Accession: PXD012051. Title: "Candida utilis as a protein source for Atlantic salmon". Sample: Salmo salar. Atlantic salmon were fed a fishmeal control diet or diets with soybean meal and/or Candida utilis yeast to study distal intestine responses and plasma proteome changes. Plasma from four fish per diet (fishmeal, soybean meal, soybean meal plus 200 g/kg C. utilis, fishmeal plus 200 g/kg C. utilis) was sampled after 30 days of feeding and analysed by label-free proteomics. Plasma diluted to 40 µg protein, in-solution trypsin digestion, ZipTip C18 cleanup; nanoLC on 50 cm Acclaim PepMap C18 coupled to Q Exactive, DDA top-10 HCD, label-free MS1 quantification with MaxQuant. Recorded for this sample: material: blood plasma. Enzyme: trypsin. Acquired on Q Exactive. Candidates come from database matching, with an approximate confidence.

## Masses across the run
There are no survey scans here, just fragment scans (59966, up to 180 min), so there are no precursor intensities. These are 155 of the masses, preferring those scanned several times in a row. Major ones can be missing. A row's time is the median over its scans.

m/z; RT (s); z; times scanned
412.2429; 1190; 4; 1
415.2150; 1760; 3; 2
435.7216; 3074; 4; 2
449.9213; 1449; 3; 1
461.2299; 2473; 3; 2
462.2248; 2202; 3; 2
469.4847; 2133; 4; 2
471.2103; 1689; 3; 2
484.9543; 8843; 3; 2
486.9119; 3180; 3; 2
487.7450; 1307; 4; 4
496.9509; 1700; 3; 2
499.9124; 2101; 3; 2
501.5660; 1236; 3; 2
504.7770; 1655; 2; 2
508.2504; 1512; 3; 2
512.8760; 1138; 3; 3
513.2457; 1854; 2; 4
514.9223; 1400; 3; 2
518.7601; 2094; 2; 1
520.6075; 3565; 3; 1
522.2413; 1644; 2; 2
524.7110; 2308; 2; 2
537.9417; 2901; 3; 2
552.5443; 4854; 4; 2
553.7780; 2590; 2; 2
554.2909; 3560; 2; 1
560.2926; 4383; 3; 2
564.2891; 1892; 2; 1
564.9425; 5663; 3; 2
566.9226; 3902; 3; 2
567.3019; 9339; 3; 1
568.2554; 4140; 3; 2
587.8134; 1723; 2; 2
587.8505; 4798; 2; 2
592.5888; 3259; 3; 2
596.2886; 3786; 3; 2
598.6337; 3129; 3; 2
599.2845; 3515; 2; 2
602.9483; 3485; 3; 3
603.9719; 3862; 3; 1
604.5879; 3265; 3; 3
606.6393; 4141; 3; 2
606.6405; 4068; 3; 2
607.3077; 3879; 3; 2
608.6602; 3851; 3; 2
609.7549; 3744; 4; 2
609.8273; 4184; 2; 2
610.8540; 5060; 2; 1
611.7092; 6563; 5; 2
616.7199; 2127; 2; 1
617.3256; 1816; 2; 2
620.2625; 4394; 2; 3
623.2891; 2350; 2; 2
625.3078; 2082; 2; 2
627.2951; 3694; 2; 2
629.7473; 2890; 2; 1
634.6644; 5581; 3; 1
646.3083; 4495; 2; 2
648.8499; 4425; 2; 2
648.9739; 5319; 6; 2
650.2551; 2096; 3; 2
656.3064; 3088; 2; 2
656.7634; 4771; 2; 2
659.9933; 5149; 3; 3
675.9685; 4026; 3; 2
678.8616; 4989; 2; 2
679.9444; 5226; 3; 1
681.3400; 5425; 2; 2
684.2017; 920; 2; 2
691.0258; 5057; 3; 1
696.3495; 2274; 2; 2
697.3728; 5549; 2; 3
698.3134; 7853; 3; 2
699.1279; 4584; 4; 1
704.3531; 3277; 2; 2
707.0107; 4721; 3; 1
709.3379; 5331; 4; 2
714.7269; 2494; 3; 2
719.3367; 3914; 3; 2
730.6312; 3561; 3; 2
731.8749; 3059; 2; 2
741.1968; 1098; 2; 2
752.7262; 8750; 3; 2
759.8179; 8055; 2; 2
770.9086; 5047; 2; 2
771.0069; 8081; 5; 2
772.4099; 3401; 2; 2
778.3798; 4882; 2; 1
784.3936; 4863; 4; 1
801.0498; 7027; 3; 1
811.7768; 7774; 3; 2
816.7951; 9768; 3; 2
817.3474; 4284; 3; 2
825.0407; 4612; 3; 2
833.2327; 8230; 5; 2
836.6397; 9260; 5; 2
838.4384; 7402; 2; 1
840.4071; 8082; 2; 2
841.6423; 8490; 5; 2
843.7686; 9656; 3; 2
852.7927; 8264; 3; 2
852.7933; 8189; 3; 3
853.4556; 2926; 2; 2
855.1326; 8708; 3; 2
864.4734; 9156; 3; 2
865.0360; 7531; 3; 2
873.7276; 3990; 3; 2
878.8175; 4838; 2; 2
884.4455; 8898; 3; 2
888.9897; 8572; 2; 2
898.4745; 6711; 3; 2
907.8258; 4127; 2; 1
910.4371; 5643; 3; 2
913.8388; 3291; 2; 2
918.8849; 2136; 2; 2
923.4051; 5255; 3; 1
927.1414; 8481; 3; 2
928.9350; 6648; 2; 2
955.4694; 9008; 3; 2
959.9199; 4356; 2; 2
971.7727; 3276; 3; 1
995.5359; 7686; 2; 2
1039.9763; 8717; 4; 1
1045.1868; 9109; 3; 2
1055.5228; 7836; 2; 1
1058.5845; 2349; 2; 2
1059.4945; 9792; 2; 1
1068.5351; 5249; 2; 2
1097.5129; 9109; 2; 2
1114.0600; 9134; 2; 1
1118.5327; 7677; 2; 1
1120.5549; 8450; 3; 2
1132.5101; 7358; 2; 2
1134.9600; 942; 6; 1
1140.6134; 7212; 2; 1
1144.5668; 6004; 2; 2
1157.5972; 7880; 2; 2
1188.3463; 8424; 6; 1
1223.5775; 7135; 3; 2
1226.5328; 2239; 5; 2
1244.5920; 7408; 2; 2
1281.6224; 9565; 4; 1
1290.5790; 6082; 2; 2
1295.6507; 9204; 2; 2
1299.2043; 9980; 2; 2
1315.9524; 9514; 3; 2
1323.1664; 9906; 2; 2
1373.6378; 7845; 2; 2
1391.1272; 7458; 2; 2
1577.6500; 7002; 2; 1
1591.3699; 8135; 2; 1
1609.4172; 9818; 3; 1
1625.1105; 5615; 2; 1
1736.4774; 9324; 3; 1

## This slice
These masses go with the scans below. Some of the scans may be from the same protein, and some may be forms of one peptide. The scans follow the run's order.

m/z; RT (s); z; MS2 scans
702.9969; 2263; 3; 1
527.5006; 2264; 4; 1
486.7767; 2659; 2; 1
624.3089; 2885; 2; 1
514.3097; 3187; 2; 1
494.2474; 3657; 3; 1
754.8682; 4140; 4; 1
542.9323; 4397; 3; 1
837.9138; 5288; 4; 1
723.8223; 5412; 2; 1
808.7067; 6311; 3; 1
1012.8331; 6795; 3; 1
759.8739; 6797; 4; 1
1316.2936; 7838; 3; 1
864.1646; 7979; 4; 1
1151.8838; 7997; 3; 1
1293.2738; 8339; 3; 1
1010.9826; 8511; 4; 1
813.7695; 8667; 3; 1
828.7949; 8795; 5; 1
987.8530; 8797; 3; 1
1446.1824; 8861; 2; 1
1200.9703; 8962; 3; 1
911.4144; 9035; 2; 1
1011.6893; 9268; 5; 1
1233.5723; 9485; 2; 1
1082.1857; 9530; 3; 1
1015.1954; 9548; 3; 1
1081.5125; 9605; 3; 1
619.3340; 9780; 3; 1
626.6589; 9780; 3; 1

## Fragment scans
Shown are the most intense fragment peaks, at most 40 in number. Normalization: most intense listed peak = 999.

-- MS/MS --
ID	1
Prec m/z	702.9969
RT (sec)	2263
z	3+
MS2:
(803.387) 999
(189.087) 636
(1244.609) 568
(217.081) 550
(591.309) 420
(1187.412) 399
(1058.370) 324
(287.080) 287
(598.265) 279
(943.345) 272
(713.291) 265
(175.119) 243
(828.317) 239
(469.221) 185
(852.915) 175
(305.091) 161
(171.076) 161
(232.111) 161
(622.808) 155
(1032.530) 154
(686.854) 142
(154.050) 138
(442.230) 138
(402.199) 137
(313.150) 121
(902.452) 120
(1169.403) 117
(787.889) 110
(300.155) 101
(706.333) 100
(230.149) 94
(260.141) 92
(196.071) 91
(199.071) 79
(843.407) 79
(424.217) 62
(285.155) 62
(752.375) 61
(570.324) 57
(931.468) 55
Shortlist:
* GSC[+57.0215]VEAMKPDTKPDSLSER (more likely than not)
Interpreted peaks: 803.387 = y7; 189.087 = internal-DT-CO; 1244.609 = y11; 217.081 = internal-DT; 591.309 = y5; 287.080 = b3-H2O; 175.119 = y1; 305.091 = b3; 622.808 = y11++; 1032.530 = y9; 686.854 = y12++; 442.230 = internal-KPDT; 402.199 = y7++; 787.889 = y14++; 300.155 = internal-VEA; 706.333 = y6; 230.149 = internal-TK; 260.141 = internal-MK; 199.071 = internal-DT-H2O; 843.407 = y15-H2O++; 752.375 = y13++

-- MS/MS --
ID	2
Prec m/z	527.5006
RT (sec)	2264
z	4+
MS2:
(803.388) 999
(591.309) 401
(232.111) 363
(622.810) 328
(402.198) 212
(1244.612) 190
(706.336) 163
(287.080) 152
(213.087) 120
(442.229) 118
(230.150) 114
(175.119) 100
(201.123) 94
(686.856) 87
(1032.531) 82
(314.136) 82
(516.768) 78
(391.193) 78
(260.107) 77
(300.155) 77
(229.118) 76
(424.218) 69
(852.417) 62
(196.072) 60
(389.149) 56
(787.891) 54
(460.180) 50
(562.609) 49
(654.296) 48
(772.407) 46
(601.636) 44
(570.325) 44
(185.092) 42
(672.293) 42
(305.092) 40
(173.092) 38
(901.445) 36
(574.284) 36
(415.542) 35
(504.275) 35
Shortlist:
* GSC[+57.0215]VEAMKPDTKPDSLSER (more likely than not)
Interpreted peaks: 803.388 = y7; 591.309 = y5; 232.111 = internal-C[+57.0215]V-CO; 622.810 = y11++; 402.198 = y7++; 1244.612 = y11; 706.336 = y6; 287.080 = b3-H2O; 213.087 = internal-PD; 442.229 = internal-KPDT; 230.150 = internal-TK; 175.119 = y1; 201.123 = internal-SL; 686.856 = y12++; 1032.531 = y9; 314.136 = internal-PDT; 516.768 = y9++; 391.193 = y3; 260.107 = internal-C[+57.0215]V; 300.155 = internal-VEA; 229.118 = internal-VE; 852.417 = y15++; 389.149 = internal-C[+57.0215]VE; 787.891 = y14++; 601.636 = y16+++; 185.092 = internal-PD-CO; 305.092 = b3; 574.284 = y10++; 415.542 = y11+++; 504.275 = y4

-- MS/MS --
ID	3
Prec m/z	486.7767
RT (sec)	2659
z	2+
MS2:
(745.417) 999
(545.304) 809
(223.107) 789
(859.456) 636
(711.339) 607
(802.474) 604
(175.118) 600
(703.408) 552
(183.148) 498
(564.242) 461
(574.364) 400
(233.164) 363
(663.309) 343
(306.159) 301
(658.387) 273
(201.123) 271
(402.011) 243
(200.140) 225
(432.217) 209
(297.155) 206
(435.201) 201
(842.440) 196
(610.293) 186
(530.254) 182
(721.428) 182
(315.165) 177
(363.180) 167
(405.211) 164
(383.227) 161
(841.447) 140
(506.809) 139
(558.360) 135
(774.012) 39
Shortlist:
* INSILQER (almost certain)
Protein: Angiopoietin-related protein 3 (LOC106584028, A0A1S3P9H4)
Interpreted peaks: 745.417 = y6; 545.304 = y4; 859.456 = y7; 175.118 = y1; 658.387 = y5; 200.140 = a2; 432.217 = y3; 297.155 = b3-H2O; 842.440 = y7-NH3; 315.165 = b3; 841.447 = y7-H2O

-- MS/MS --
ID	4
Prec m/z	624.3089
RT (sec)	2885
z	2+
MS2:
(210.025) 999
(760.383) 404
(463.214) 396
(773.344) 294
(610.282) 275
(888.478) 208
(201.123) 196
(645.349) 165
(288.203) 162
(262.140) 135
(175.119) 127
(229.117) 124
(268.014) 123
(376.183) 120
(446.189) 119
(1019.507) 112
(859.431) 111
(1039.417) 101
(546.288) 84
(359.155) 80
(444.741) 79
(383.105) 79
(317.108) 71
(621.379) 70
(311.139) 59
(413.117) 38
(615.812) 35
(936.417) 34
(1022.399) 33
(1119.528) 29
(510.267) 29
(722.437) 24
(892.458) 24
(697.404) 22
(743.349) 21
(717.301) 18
Shortlist:
* VEFSM[+15.9949]KFTSR (about even)
Protein: Active breakpoint cluster region-related protein isoform X1 (LOC106603511, A0ABM3EPV1), if the peptide is right
Interpreted peaks: 463.214 = b4; 201.123 = a2; 175.119 = y1; 229.117 = b2; 376.183 = b3; 1019.507 = y8; 510.267 = y4

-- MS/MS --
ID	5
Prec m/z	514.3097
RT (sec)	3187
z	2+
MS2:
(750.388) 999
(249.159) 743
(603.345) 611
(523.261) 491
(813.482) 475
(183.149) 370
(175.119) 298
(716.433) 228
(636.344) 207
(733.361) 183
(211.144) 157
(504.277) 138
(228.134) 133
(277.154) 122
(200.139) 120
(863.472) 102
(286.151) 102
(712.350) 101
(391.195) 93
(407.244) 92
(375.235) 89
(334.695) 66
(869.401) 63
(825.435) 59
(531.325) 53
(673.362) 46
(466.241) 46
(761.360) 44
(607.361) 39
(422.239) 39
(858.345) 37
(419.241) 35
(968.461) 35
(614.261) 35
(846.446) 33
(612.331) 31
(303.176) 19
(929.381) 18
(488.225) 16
Shortlist: not identified
Seems to contain ions of: YINIGYQR, charge 2, m/z 513.77; its peaks: 175.119 = y1; 277.154 = b2; 303.176 = y2; 391.195 = b3; 466.241 = y3; 523.261 = y4; 636.344 = y5; 750.388 = y6; 863.472 = y7

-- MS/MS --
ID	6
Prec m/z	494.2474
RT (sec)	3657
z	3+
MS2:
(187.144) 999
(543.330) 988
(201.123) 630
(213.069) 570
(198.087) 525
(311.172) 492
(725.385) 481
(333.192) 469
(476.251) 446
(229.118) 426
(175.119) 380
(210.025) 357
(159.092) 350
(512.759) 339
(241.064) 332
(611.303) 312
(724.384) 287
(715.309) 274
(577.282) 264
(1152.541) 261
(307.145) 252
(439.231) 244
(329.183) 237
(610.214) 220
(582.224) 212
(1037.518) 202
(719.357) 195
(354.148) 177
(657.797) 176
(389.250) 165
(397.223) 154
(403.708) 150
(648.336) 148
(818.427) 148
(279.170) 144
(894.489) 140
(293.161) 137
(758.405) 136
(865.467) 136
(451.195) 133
Shortlist: not identified

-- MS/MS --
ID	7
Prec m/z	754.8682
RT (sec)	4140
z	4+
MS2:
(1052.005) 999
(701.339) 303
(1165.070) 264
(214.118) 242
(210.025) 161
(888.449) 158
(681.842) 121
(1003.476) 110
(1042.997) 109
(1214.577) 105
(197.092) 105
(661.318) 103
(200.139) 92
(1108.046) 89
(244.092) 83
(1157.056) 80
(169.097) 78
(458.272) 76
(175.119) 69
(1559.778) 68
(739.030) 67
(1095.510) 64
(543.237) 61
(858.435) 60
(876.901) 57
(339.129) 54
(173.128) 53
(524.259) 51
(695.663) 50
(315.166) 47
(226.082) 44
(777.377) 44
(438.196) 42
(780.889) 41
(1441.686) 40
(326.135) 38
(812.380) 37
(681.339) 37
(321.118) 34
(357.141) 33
Shortlist:
* VNEGSTVNLPC[+57.0215]ERPPFSKDQVHWYR selected as M+1 (almost certain)
Protein: Plasma protease C1 inhibitor (LOC106602690, A0A1S3RGH0)
Interpreted peaks: 701.339 = y16+++; 1165.070 = y18++; 214.118 = b2; 888.449 = y6; 1003.476 = y7; 1042.997 = y16-NH3++; 197.092 = b2-NH3; 661.318 = y4; 1108.046 = y17++; 244.092 = internal-NE; 175.119 = y1; 1559.778 = y12; 739.030 = y17+++; 543.237 = internal-PC[+57.0215]ER; 858.435 = y13++; 524.259 = y3; 315.166 = a3; 226.082 = internal-NE-H2O; 777.377 = b14++; 326.135 = b3-NH3

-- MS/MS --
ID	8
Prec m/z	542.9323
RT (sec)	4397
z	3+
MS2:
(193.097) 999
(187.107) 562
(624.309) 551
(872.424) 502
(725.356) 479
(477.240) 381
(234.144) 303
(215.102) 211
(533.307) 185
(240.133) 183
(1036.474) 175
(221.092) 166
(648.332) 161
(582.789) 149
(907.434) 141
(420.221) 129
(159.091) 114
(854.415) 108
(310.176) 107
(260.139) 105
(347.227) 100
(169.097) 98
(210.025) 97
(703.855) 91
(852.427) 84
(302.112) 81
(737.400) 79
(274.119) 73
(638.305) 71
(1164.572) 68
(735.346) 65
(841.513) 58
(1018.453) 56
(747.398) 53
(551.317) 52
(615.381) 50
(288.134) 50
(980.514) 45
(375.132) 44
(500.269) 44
Shortlist:
* GYLEKEC[+57.0215]VDWLSK (almost certain)
Protein: MHC class I antigen (Sasa-ZBA, D0UGE1)
Interpreted peaks: 193.097 = a2; 187.107 = internal-VD-CO; 234.144 = y2; 215.102 = internal-VD; 533.307 = y4; 1036.474 = y8; 221.092 = b2; 648.332 = y5; 582.789 = y9++; 907.434 = y7; 159.091 = imm W; 347.227 = y3; 703.855 = y11++; 302.112 = internal-DW; 274.119 = internal-DW-CO; 638.305 = y10-H2O++; 1164.572 = y9; 1018.453 = y8-H2O; 747.398 = y6; 375.132 = internal-C[+57.0215]VD; 500.269 = internal-LEKE

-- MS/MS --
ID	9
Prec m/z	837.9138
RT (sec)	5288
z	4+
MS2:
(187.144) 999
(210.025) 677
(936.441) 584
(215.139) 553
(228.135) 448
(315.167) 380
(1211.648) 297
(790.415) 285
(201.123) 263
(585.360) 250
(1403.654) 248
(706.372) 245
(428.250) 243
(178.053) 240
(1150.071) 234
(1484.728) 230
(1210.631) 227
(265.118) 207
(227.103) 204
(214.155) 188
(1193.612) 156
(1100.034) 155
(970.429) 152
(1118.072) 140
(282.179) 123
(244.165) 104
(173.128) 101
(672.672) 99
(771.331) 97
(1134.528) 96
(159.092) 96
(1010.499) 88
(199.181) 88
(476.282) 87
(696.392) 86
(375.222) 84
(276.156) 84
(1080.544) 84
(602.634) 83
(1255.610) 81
Shortlist:
* ISVQIPEADKDMYEC[+57.0215]SVSHAMLKEPIVEK selected as M+2 (highly likely)
Protein: MHC class I antigen (Sasa-ZBA, D0UGE1)
Interpreted peaks: 201.123 = b2; 585.360 = y5; 1403.654 = y24++; 428.250 = b4; 282.179 = b3-H2O; 173.128 = a2; 1010.499 = y17++; 696.392 = y6-H2O; 375.222 = y3; 276.156 = y2

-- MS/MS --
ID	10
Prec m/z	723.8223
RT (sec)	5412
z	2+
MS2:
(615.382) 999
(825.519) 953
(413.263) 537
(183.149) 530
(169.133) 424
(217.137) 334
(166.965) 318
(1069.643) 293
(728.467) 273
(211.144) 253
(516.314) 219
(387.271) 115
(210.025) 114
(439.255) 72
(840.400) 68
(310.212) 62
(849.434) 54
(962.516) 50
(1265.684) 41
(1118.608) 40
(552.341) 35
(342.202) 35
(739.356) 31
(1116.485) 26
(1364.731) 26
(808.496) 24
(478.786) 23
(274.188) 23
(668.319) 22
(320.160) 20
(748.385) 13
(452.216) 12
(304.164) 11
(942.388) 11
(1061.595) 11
Shortlist: none found

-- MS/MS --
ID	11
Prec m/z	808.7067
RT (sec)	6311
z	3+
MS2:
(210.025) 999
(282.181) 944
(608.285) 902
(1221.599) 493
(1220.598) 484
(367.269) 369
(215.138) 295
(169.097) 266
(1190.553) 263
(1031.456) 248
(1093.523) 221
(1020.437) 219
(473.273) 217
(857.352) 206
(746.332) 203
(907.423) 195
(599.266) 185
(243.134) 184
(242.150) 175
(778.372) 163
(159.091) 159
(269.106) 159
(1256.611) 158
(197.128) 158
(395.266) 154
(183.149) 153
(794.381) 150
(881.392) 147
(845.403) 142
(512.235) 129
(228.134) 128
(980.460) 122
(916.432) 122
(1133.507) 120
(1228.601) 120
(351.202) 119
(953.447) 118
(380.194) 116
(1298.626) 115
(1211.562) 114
Shortlist:
* MHVTLC[+57.0215]DYITPWESMSPTQK (highly likely)
Protein: Metalloproteinase inhibitor 2 (timp2a, A0A1S3SX32)
Interpreted peaks: 1190.553 = y10; 1020.437 = b8; 473.273 = y4; 857.352 = b7; 907.423 = y8; 778.372 = y7; 159.091 = imm W; 269.106 = b2; 228.134 = y4-H2O++; 1133.507 = b9
Likely co-fragmented peptide: LPAIPSEISVPC[+57.0215]FGK, charge 2, m/z 807.93; its peaks: 282.181 = b3; 351.202 = y3; 395.266 = b4; 608.285 = y5; 1220.598 = y11

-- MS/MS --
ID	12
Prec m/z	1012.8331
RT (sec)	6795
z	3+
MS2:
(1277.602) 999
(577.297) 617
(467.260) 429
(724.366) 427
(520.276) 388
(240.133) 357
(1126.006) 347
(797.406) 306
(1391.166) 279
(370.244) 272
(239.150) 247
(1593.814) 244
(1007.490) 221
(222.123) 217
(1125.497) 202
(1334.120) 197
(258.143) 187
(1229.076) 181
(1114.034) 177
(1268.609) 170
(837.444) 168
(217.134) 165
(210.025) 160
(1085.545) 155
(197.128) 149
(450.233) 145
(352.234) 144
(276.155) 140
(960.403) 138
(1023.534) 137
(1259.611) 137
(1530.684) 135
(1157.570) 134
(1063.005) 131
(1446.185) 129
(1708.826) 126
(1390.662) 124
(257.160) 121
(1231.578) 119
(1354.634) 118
Shortlist:
* KQLNPTETGEMVDGDRLEWLFGPFEK (highly likely)
Protein: Plasma protease C1 inhibitor (LOC106602690, A0A1S3RGH0)
Interpreted peaks: 577.297 = y5; 467.260 = b4-NH3; 724.366 = y6; 520.276 = y4; 240.133 = b2-NH3; 797.406 = y13++; 1391.166 = y24++ isotope; 370.244 = b3; 239.150 = b2-H2O; 1593.814 = y13; 1334.120 = y23++; 258.143 = y2-H2O; 837.444 = y7; 352.234 = b3-H2O; 276.155 = y2; 1023.534 = y8; 1063.005 = y18++; 1446.185 = y25-NH3++; 1708.826 = y14; 1390.662 = y24++; 257.160 = b2

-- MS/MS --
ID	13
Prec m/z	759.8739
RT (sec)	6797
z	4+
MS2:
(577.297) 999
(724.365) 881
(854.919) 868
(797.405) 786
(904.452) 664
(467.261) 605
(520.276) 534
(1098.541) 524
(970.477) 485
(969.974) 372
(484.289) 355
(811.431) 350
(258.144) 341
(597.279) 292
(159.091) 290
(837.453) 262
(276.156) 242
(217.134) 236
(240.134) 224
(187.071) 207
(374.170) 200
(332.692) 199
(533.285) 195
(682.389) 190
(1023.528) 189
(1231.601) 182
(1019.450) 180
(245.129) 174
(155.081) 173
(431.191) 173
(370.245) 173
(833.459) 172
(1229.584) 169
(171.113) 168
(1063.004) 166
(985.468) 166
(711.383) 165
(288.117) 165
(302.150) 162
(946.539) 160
Same neutral mass as scan 12, in a different charge state and at about the same time. The peaks in common include that scan's y2, y4, y5, y6, y7, y8, y13++ and y18++.
Shortlist:
* KQLNPTETGEMVDGDRLEWLFGPFEK (almost certain)
Protein: Plasma protease C1 inhibitor (LOC106602690, A0A1S3RGH0)
Interpreted peaks: 577.297 = y5; 724.365 = y6; 854.919 = y14++; 797.405 = y13++; 904.452 = y15++; 467.261 = b4-NH3; 520.276 = y4; 1098.541 = b10; 970.477 = y16++ isotope; 969.974 = y16++; 484.289 = b4; 811.431 = b7; 258.144 = y2-H2O; 159.091 = imm W; 837.453 = y7; 276.156 = y2; 217.134 = internal-PF-CO; 240.134 = b2-NH3; 187.071 = internal-GE; 374.170 = internal-PFE; 332.692 = b6-H2O++; 682.389 = b6; 1023.528 = y8; 245.129 = internal-PF; 155.081 = internal-GP; 431.191 = internal-GPFE; 370.245 = b3; 1229.584 = b11; 1063.004 = y18++; 711.383 = y11++; 288.117 = internal-ETG; 302.150 = internal-FGP

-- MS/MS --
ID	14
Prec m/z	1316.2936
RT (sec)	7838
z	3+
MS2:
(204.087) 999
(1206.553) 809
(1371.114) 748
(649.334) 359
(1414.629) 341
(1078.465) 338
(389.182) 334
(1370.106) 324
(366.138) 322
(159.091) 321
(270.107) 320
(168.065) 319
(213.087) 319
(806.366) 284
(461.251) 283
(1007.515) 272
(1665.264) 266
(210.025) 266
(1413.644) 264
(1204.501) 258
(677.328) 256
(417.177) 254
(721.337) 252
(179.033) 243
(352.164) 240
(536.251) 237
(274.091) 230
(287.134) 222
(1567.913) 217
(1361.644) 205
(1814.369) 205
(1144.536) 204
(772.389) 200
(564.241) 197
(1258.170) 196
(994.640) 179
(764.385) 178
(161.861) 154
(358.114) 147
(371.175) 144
Shortlist:
* LSPDGFFLEISPVSVANEGDYEC[+57.0215]VIKQNDMEWQK selected as M+2 (about even)
Protein: Plasma protease C1 inhibitor (LOC106602690, A0A1S3RGH0), if the peptide is right
Interpreted peaks: 1206.553 = y9; 1078.465 = y8; 159.091 = imm W; 270.107 = internal-PDG; 461.251 = y3; 1413.644 = y24++; 677.328 = internal-PDGFFL; 417.177 = internal-PDGF; 721.337 = y5; 352.164 = y5-H2O++; 287.134 = y4-NH3++

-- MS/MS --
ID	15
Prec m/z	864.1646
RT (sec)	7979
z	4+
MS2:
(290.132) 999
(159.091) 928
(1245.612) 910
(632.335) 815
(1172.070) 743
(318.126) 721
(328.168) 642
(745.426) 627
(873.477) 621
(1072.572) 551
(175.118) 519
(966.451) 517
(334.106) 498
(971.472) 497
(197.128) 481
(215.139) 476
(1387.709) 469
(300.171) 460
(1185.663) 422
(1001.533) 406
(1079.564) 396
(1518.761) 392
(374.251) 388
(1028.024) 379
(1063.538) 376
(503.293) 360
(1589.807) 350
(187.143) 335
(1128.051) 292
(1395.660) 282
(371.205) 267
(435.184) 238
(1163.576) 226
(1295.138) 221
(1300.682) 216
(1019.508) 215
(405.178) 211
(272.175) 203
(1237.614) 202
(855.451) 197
Shortlist:
* LTMWMSDVFSEAIS[+27.9949]THAMSDIAQQIEEAKR (less likely)
* LTMWMSDVFS[+27.9949]EAISTHAMSDIAQQIEEAKR (less likely)
* LTMWMSDVFSEAIST[+27.9949]HAMSDIAQQIEEAKR (less likely)
Protein: Apolipoprotein B-100 (LOC106571178, A0A1S3M854)
Interpreted peaks for the first candidate: 290.132 = internal-MW-CO; 159.091 = imm W; 1245.612 = y22++; 632.335 = y5; 1172.070 = y21++; 318.126 = internal-MW; 328.168 = b3-H2O; 745.426 = y6; 873.477 = y7; 1072.572 = y9; 175.118 = y1; 334.106 = internal-MSD; 197.128 = b2-H2O; 215.139 = b2; 1387.709 = y12; 1185.663 = y10; 1001.533 = y8; 1518.761 = y13; 374.251 = y3; 503.293 = y4; 1589.807 = y14; 187.143 = a2; 435.184 = internal-FSEA; 1295.138 = y23++; 1300.682 = y11; 1019.508 = y18-H2O++

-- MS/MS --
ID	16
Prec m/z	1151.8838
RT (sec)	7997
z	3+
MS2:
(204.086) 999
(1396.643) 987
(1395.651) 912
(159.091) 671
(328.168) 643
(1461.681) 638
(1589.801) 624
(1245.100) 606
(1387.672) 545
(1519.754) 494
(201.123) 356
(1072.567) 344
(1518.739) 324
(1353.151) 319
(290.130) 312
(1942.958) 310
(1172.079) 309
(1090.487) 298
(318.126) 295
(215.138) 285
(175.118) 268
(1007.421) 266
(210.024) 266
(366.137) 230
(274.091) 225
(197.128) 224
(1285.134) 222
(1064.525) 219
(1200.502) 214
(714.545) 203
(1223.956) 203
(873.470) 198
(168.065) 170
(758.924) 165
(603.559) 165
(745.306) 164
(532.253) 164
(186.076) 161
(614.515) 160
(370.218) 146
Shortlist:
* LTMWMSDVFS[+27.9949]EAISTHAMSDIAQQIEEAKR (less likely)
* LTMWMSDVFSEAIS[+27.9949]THAMSDIAQQIEEAKR (less likely)
* LTMWMSDVFSEAIST[+27.9949]HAMSDIAQQIEEAKR (less likely)
Protein: Apolipoprotein B-100 (LOC106571178, A0A1S3M854), if the peptide is right
Interpreted peaks for the first candidate: 159.091 = imm W; 328.168 = b3-H2O; 1461.681 = y26++; 1589.801 = y14; 1387.672 = y25-NH3++; 1519.754 = y13 isotope; 1072.567 = y9; 1518.739 = y13; 1172.079 = y21++; 215.138 = b2; 175.118 = y1; 197.128 = b2-H2O; 873.470 = y7; 532.253 = b4

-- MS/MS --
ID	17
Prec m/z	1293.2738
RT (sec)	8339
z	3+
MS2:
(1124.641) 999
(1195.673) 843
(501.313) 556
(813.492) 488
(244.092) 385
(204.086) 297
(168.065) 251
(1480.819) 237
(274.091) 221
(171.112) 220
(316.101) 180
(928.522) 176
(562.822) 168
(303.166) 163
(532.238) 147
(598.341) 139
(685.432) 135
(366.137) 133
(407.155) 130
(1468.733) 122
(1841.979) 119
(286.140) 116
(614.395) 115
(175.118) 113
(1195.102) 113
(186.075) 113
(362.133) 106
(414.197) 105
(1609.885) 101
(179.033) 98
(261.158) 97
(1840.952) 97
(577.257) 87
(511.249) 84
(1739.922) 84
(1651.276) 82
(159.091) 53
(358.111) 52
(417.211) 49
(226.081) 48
Shortlist:
* GIDQYSYDGDDFLAFDDVTMQWVAPVDQALPTKR selected as M+1 (more likely than not)
* GIDQYSYDGDDFLAFDDVTMQ[+0.9840]WVAPVDQALPTKR (less likely)
Protein: MHC class I antigen (Sasa-ZBA, D0UGE1)
Interpreted peaks for the first candidate: 1124.641 = y10; 1195.673 = y11; 501.313 = y4; 813.492 = y7; 244.092 = internal-DQ; 1480.819 = y13; 171.112 = b2; 928.522 = y8; 562.822 = y10++; 598.341 = y11++; 685.432 = y6; 407.155 = internal-DQY; 286.140 = b3; 614.395 = y5; 175.118 = y1; 414.197 = b4; 261.158 = internal-FL; 1840.952 = y16; 577.257 = b5; 511.249 = internal-PVDQA; 1739.922 = y15; 159.091 = imm W

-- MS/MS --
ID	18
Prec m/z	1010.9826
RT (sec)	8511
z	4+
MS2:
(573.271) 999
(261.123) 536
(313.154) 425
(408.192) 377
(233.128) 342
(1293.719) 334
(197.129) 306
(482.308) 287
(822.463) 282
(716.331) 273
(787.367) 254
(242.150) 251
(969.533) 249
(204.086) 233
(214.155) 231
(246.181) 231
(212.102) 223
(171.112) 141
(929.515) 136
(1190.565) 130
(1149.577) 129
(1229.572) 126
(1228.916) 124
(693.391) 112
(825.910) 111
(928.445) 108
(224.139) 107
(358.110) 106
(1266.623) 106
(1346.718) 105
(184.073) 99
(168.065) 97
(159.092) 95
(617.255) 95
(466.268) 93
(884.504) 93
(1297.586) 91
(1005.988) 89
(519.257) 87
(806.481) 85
Shortlist:
* QLN[+0.9840]PTETGEMVDGDRLEWLFGPFEKDMTITLNDVK selected as M+1 (about even)
* QLNPTETGEMVDGDRLEWLFGPFEKDMTITLNDVK selected as M+2 (less likely)
Protein: Plasma protease C1 inhibitor (LOC106602690, A0A1S3RGH0), if the peptide is right
Interpreted peaks for the first candidate: 242.150 = b2; 214.155 = a2; 246.181 = y2; 1149.577 = y10; 825.910 = y14++; 224.139 = b2-H2O; 159.092 = imm W

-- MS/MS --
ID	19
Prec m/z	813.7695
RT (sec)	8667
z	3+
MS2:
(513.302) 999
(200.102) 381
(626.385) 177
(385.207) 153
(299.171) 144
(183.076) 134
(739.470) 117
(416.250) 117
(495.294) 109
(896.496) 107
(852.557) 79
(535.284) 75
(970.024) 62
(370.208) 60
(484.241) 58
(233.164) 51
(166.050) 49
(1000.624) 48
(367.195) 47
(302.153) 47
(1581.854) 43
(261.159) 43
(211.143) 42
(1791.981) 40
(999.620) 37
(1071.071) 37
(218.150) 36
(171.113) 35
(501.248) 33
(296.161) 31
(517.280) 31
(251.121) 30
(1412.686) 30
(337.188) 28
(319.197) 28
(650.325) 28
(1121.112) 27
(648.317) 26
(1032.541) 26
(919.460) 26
Shortlist:
* AQVAMFPLSGESSLFILLPPTAK plus a sodium ion in place of a proton (+21.982 Da), site not determined (highly likely)
Protein: Plasma protease C1 inhibitor (LOC106602690, A0A1S3RGH0)
Interpreted peaks: 513.302 = y5; 200.102 = b2; 626.385 = y6; 299.171 = b3; 183.076 = b2-NH3; 739.470 = y7; 416.250 = y4; 495.294 = y5-H2O; 896.496 = y17++; 852.557 = y8; 970.024 = y18++; 370.208 = b4; 233.164 = internal-LF-CO; 367.195 = internal-PPTA; 302.153 = internal-VAM; 1581.854 = y15; 261.159 = internal-LF; 211.143 = internal-PL; 1791.981 = y17; 999.620 = y9; 1071.071 = y20++; 218.150 = y2; 171.113 = internal-VA; 501.248 = b5; 296.161 = internal-PPT; 319.197 = y3; 648.317 = b6

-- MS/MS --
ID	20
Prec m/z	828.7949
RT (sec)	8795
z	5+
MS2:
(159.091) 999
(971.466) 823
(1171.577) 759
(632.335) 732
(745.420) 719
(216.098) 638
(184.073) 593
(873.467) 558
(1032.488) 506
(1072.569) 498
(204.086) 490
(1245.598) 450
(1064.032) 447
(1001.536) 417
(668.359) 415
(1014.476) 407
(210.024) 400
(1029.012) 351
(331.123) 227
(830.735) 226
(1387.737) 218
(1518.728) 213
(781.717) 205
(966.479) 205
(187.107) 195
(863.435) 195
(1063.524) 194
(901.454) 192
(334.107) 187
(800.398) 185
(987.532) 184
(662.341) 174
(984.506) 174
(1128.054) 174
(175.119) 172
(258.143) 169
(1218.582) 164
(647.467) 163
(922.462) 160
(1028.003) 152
Shortlist:
* SQDVEKLTMWMSDVFSEAIS[+27.9949]THAMSDIAQQIEEAKR (less likely)
* SQDVEKLTMWMSDVFSEAIST[+27.9949]HAMSDIAQQIEEAKR (less likely)
Protein: Apolipoprotein B-100 (LOC106571178, A0A1S3M854), if the peptide is right
Interpreted peaks for the first candidate: 159.091 = imm W; 632.335 = y5; 745.420 = y6; 216.098 = b2; 873.467 = y7; 1032.488 = b9; 1072.569 = y9; 1245.598 = y22++; 1064.032 = y19++; 1001.536 = y8; 1014.476 = b9-H2O; 331.123 = b3; 830.735 = y22+++; 1387.737 = y12; 1518.728 = y13; 781.717 = y21+++; 901.454 = b8; 334.107 = internal-MSD; 984.506 = y8-NH3; 175.119 = y1; 258.143 = internal-EK; 1218.582 = b10

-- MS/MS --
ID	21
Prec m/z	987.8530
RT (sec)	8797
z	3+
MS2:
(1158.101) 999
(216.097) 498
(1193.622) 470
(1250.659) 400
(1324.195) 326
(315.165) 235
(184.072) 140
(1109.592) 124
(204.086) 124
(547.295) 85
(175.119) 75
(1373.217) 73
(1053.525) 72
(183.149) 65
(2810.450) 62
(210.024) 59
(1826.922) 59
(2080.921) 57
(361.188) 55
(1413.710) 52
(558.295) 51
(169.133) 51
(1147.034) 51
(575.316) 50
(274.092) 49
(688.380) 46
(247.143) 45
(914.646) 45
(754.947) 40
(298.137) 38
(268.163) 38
Shortlist:
* TNVFLAPISISAVLTQLSMGASPDRSER selected as M+1 (highly likely)
Protein: Pigment epithelium-derived factor (LOC106603571, A0A1S3RKU6)
Interpreted peaks: 1158.101 = y22++; 216.097 = b2; 1193.622 = y23++; 315.165 = b3; 547.295 = y4; 175.119 = y1; 1373.217 = y26++; 361.188 = internal-NVF; 558.295 = b5-NH3; 575.316 = b5; 247.143 = internal-VF; 298.137 = b3-NH3

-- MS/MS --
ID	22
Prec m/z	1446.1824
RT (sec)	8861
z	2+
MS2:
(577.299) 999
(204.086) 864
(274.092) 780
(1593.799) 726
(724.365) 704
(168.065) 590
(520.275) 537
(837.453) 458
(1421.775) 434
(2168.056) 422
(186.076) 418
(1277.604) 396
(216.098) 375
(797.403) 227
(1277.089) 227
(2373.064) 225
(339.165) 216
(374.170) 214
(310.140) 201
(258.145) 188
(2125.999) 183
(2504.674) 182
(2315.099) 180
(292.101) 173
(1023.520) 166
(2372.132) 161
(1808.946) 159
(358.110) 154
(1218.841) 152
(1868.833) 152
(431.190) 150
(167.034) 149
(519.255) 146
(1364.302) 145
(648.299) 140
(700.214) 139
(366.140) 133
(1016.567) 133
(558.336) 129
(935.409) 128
Against scan 13, this peptide measures about 145.12 Da lighter. The peaks in common include scan 13's y4, y5, y6, y7, y8 and y13++. Shifted by that mass: scan 13's b4 to 339.165 (b3 here).
Shortlist:
* [-17.0265]-QLNPTETGEMVDGDRLEWLFGPFEK (highly likely)
Protein: Plasma protease C1 inhibitor (LOC106602690, A0A1S3RGH0)
Interpreted peaks: 577.299 = y5; 1593.799 = y13; 724.365 = y6; 520.275 = y4; 837.453 = y7; 1421.775 = y11; 797.403 = y13++; 1277.089 = y22++; 339.165 = b3; 374.170 = internal-PFE; 258.145 = y2-H2O; 2315.099 = b20; 1023.520 = y8; 2372.132 = b21; 1868.833 = b17; 431.190 = internal-GPFE; 519.255 = b5-H2O; 648.299 = b6-H2O; 935.409 = b9-H2O

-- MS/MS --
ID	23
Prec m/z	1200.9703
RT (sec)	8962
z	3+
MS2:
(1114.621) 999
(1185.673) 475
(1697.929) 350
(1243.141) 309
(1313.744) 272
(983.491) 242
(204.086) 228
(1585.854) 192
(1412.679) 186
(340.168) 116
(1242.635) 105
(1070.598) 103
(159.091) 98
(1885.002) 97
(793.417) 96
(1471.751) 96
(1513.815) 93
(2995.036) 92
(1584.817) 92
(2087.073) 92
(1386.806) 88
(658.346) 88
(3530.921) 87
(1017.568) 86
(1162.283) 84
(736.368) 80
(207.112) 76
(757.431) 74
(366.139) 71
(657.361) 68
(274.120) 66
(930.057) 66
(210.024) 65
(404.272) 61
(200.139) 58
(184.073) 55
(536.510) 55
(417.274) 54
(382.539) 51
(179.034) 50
Shortlist:
* SFSSFSALRPFLMILWSDQAKAPLFVGRVTEP selected as M+3 (more likely than not)
* SFSSFSALRPFLMILWSDQ[+0.9840]AKAPLFVGRVTEP selected as M+2 (less likely)
Protein: Plasma protease C1 inhibitor (LOC106602690, A0A1S3RGH0)
Interpreted peaks for the first candidate: 1114.621 = y10; 1185.673 = y11; 1697.929 = b15; 1243.141 = b22++ isotope; 1313.744 = y12; 983.491 = b9; 1242.635 = b22++; 159.091 = imm W; 1471.751 = b13; 1584.817 = b14; 658.346 = y6; 1017.568 = y9; 736.368 = b13++; 207.112 = a2; 757.431 = y7; 274.120 = internal-WS; 200.139 = internal-AK

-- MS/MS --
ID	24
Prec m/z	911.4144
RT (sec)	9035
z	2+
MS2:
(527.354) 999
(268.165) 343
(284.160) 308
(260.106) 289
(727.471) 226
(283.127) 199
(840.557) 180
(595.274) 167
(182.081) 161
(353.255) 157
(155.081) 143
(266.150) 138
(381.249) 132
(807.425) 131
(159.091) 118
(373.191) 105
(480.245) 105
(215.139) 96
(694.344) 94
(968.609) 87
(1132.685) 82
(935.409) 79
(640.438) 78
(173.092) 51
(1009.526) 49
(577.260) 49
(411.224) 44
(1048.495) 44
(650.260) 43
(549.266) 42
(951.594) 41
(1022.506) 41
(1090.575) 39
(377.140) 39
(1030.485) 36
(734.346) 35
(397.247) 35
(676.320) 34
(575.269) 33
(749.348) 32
Shortlist:
* VC[+57.0215]IFNDWLTSTMATY (highly likely)
Protein: Trypsin-2 (P35032)
Interpreted peaks: 260.106 = b2; 283.127 = y2; 182.081 = y1; 159.091 = imm W; 373.191 = b3; 935.409 = b7; 1048.495 = b8; 1030.485 = b8-H2O

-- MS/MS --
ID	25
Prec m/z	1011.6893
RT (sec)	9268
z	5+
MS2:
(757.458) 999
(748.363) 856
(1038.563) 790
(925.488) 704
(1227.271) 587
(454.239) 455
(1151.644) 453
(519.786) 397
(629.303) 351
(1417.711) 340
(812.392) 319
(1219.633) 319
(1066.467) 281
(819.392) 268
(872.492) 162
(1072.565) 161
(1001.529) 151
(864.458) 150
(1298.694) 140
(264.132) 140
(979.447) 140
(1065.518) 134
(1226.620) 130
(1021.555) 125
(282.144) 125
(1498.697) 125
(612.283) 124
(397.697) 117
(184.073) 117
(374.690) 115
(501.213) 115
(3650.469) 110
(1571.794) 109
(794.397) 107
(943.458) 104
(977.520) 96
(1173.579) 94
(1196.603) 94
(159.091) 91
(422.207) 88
Shortlist: no reliable match

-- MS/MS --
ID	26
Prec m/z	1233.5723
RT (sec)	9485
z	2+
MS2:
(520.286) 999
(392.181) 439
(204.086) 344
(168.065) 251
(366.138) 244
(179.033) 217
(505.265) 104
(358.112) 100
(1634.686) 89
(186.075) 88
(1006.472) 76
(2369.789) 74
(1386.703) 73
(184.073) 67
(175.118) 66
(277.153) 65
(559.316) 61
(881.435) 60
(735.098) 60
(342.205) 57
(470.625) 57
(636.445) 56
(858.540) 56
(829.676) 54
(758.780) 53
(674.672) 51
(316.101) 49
Shortlist:
* YLDLINVMSYDMGGAWDPFTR selected as M+2 (highly likely)
Protein: chitinase (LOC106567267, A0A1S3LLT2)
Interpreted peaks: 520.286 = y4; 392.181 = b3; 505.265 = b4; 1006.472 = y9; 175.118 = y1; 277.153 = b2

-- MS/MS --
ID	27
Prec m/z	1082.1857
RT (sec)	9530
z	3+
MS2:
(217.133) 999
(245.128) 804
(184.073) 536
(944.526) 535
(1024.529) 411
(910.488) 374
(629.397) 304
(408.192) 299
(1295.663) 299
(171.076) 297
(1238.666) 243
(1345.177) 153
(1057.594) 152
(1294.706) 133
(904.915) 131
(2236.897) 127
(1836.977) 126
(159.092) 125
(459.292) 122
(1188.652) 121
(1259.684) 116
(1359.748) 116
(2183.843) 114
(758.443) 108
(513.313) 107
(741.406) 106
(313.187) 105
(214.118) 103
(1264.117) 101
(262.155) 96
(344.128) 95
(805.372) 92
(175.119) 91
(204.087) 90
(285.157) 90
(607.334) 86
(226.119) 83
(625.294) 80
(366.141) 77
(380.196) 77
Shortlist:
* DMPFYGGLC[+57.0215]AFM[+15.9949]HSGPVVAMIWEGLNVVK selected as M+3 (more likely than not)
* DM[+15.9949]PFYGGLC[+57.0215]AFMHSGPVVAMIWEGLNVVK selected as M+3 (less likely)
Protein: Nucleoside diphosphate kinase (NDKA, B5XCJ8), if the peptide is right
Interpreted peaks for the first candidate: 944.526 = y8; 629.397 = y6; 408.192 = internal-PFY; 1057.594 = y9; 159.092 = imm W; 459.292 = y4; 1188.652 = y10; 1259.684 = y11; 758.443 = y7; 741.406 = y7-NH3; 313.187 = internal-NVV; 344.128 = b3; 285.157 = internal-GLN

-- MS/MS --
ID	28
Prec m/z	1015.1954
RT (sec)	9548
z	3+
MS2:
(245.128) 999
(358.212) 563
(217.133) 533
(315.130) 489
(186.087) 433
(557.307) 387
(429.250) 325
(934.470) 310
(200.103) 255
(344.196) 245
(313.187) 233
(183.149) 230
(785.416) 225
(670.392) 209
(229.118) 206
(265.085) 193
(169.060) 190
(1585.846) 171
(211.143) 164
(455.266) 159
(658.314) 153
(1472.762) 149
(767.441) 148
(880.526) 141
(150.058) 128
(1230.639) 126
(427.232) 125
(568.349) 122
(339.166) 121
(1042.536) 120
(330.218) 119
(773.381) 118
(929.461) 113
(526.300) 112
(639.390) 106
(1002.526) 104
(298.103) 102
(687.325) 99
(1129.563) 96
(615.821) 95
Shortlist:
* NAEPFVTVSDKQIDIEIPIPFIAQLDM (about even)
Protein: Apolipoprotein B-100 (LOC106571178, A0A1S3M854), if the peptide is right
Interpreted peaks: 358.212 = internal-IPF; 315.130 = b3; 186.087 = b2; 557.307 = internal-PFIAQ; 429.250 = internal-PFIA; 934.470 = y8; 344.196 = internal-PFV; 313.187 = internal-IAQ; 670.392 = internal-PFIAQL; 265.085 = y2; 169.060 = b2-NH3; 455.266 = internal-PIPF; 658.314 = b6; 150.058 = y1; 568.349 = internal-PIPFI; 639.390 = internal-PIPFIA; 298.103 = b3-NH3

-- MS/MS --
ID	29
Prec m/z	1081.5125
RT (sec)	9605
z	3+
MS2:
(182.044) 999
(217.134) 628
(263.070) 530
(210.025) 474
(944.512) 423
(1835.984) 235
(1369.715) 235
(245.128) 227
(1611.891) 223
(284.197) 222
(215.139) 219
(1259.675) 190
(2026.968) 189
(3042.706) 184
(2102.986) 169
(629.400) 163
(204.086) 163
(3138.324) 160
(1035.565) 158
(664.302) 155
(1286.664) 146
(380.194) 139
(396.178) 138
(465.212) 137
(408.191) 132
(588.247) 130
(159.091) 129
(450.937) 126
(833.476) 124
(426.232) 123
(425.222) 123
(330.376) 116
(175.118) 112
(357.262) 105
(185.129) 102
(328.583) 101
Shortlist:
* DM[+15.9949]PFYGGLC[+57.0215]AFMHSGPVVAMIWEGLNVVK selected as M+1 (highly likely)
Protein: Nucleoside diphosphate kinase (NDKA, B5XCJ8)
Interpreted peaks: 263.070 = b2; 944.512 = y8; 1835.984 = y17; 1611.891 = y15; 1259.675 = y11; 629.400 = y6; 1286.664 = y24++; 465.212 = internal-PFYG; 408.191 = internal-PFY; 159.091 = imm W

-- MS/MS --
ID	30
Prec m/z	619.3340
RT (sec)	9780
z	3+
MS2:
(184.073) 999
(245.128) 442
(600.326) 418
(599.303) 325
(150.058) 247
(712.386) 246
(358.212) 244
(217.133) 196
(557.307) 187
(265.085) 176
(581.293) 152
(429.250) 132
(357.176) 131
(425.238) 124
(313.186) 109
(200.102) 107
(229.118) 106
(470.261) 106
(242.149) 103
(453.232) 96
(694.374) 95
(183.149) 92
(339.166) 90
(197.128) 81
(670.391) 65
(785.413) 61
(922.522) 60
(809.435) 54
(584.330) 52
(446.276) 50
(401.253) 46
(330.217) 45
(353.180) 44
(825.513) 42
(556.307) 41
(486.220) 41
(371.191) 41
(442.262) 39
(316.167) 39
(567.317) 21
Shortlist:
* QIDIEIPIPFIAQLDM (almost certain)
Protein: Apolipoprotein B-100 (LOC106571178, A0A1S3M854)
Interpreted peaks: 599.303 = b5; 150.058 = y1; 712.386 = b6; 358.212 = internal-IPF; 557.307 = internal-PFIAQ; 265.085 = y2; 581.293 = b5-H2O; 429.250 = internal-PFIA; 357.176 = b3; 313.186 = internal-IAQ; 470.261 = b4; 242.149 = b2; 453.232 = b4-NH3; 694.374 = b6-H2O; 339.166 = b3-H2O; 670.391 = internal-PFIAQL; 922.522 = b8; 809.435 = b7

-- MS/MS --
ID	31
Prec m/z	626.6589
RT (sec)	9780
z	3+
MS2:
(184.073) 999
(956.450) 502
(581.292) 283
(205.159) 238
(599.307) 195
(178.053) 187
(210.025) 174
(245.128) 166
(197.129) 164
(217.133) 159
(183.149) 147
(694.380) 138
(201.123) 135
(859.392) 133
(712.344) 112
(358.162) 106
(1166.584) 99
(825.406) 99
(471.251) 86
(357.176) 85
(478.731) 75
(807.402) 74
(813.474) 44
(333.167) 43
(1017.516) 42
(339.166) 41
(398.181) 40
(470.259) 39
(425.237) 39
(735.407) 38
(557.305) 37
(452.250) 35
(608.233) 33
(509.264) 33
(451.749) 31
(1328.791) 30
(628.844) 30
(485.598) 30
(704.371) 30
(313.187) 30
Shortlist:
* QIDIEIPIPFIAQLDM with a sodium ion in place of a proton (+21.982 Da) (unlocalised) (about even)
Protein: Apolipoprotein B-100 (LOC106571178, A0A1S3M854), if the peptide is right
Interpreted peaks: 956.450 = y8; 581.292 = b5-H2O; 599.307 = b5; 694.380 = b6-H2O; 859.392 = y7; 358.162 = internal-DIE; 1166.584 = y10; 357.176 = b3; 339.166 = b3-H2O; 470.259 = b4; 557.305 = internal-PFIAQ; 452.250 = b4-H2O; 313.187 = internal-IAQ

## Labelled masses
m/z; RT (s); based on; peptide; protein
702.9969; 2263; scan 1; GSC[+57.0215]VEAMKPDTKPDSLSER (uncertain); -
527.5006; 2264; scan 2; GSC[+57.0215]VEAMKPDTKPDSLSER (uncertain); -
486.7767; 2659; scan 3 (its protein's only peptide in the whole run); INSILQER; Angiopoietin-related protein 3 (A0A1S3P9H4) (rests on one peptide)
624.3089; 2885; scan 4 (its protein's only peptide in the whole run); VEFSM[+15.9949]KFTSR (only a guess); Active breakpoint cluster region-related protein isoform X1 (A0ABM3EPV1), if the peptide is right (rests on one peptide)
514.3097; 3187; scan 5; not assigned; -
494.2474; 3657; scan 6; not assigned; -
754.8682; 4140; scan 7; VNEGSTVNLPC[+57.0215]ERPPFSKDQVHWYR selected as M+1; Plasma protease C1 inhibitor (A0A1S3RGH0)
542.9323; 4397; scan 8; GYLEKEC[+57.0215]VDWLSK; Sasa-ZBA
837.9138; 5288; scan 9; ISVQIPEADKDMYEC[+57.0215]SVSHAMLKEPIVEK selected as M+2; Sasa-ZBA
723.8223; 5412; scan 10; not assigned; -
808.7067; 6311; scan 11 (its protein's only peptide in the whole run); MHVTLC[+57.0215]DYITPWESMSPTQK; timp2a (rests on one peptide)
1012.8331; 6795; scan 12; KQLNPTETGEMVDGDRLEWLFGPFEK; Plasma protease C1 inhibitor (A0A1S3RGH0)
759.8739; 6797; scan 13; KQLNPTETGEMVDGDRLEWLFGPFEK; Plasma protease C1 inhibitor (A0A1S3RGH0)
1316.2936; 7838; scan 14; LSPDGFFLEISPVSVANEGDYEC[+57.0215]VIKQNDMEWQK selected as M+2 (uncertain); Plasma protease C1 inhibitor (A0A1S3RGH0), if the peptide is right
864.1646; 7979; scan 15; LTMWMSDVFSEAIS[+27.9949]THAMSDIAQQIEEAKR (site uncertain); Apolipoprotein B-100 (A0A1S3M854)
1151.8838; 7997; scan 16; LTMWMSDVFS[+27.9949]EAISTHAMSDIAQQIEEAKR (only a guess); Apolipoprotein B-100 (A0A1S3M854), if the peptide is right
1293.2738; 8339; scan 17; GIDQYSYDGDDFLAFDDVTMQWVAPVDQALPTKR selected as M+1 (uncertain); Sasa-ZBA
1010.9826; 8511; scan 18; QLN[+0.9840]PTETGEMVDGDRLEWLFGPFEKDMTITLNDVK selected as M+1 (only a guess); Plasma protease C1 inhibitor (A0A1S3RGH0), if the peptide is right
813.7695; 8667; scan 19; AQVAMFPLSGESSLFILLPPTAK plus a sodium ion in place of a proton (+21.982 Da), site not determined; Plasma protease C1 inhibitor (A0A1S3RGH0)
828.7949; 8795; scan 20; SQDVEKLTMWMSDVFSEAIS[+27.9949]THAMSDIAQQIEEAKR (only a guess); Apolipoprotein B-100 (A0A1S3M854), if the peptide is right
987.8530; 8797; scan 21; TNVFLAPISISAVLTQLSMGASPDRSER selected as M+1; Pigment epithelium-derived factor (A0A1S3RKU6)
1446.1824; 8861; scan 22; [-17.0265]-QLNPTETGEMVDGDRLEWLFGPFEK; Plasma protease C1 inhibitor (A0A1S3RGH0)
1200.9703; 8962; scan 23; SFSSFSALRPFLMILWSDQAKAPLFVGRVTEP selected as M+3 (uncertain); Plasma protease C1 inhibitor (A0A1S3RGH0)
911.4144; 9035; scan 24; VC[+57.0215]IFNDWLTSTMATY; Trypsin-2 (P35032)
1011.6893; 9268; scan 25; not assigned; -
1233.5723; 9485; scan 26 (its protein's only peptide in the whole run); YLDLINVMSYDMGGAWDPFTR selected as M+2; chitinase (A0A1S3LLT2) (rests on one peptide)
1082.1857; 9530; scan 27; DMPFYGGLC[+57.0215]AFM[+15.9949]HSGPVVAMIWEGLNVVK selected as M+3 (uncertain); NDKA, if the peptide is right
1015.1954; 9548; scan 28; NAEPFVTVSDKQIDIEIPIPFIAQLDM (uncertain); Apolipoprotein B-100 (A0A1S3M854), if the peptide is right
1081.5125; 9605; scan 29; DM[+15.9949]PFYGGLC[+57.0215]AFMHSGPVVAMIWEGLNVVK selected as M+1; NDKA
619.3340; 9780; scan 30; QIDIEIPIPFIAQLDM; Apolipoprotein B-100 (A0A1S3M854)
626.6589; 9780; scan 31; QIDIEIPIPFIAQLDM plus a sodium ion in place of a proton (+21.982 Da), site not determined (only a guess); Apolipoprotein B-100 (A0A1S3M854), if the peptide is right

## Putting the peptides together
- Scans 7, 12, 13, 19, 22 and 23: 5 peptides of Plasma protease C1 inhibitor (LOC106602690, A0A1S3RGH0). These scans cover residues 121-145, 156-181, 454-476 and 580-611 of its 611 residues. Scans 14 and 18 may belong here too.
- Scans 8, 9 and 17: 3 peptides of MHC class I antigen (Sasa-ZBA, D0UGE1). These scans cover residues 138-171, 185-197 and 276-304 of its 346 residues.
- Scans 15 and 30: 2 peptides of Apolipoprotein B-100 (LOC106571178, A0A1S3M854). These scans cover residues 3209-3238 and 3298-3313 of its 3313 residues. Scans 16, 20, 28 and 31 may belong here too.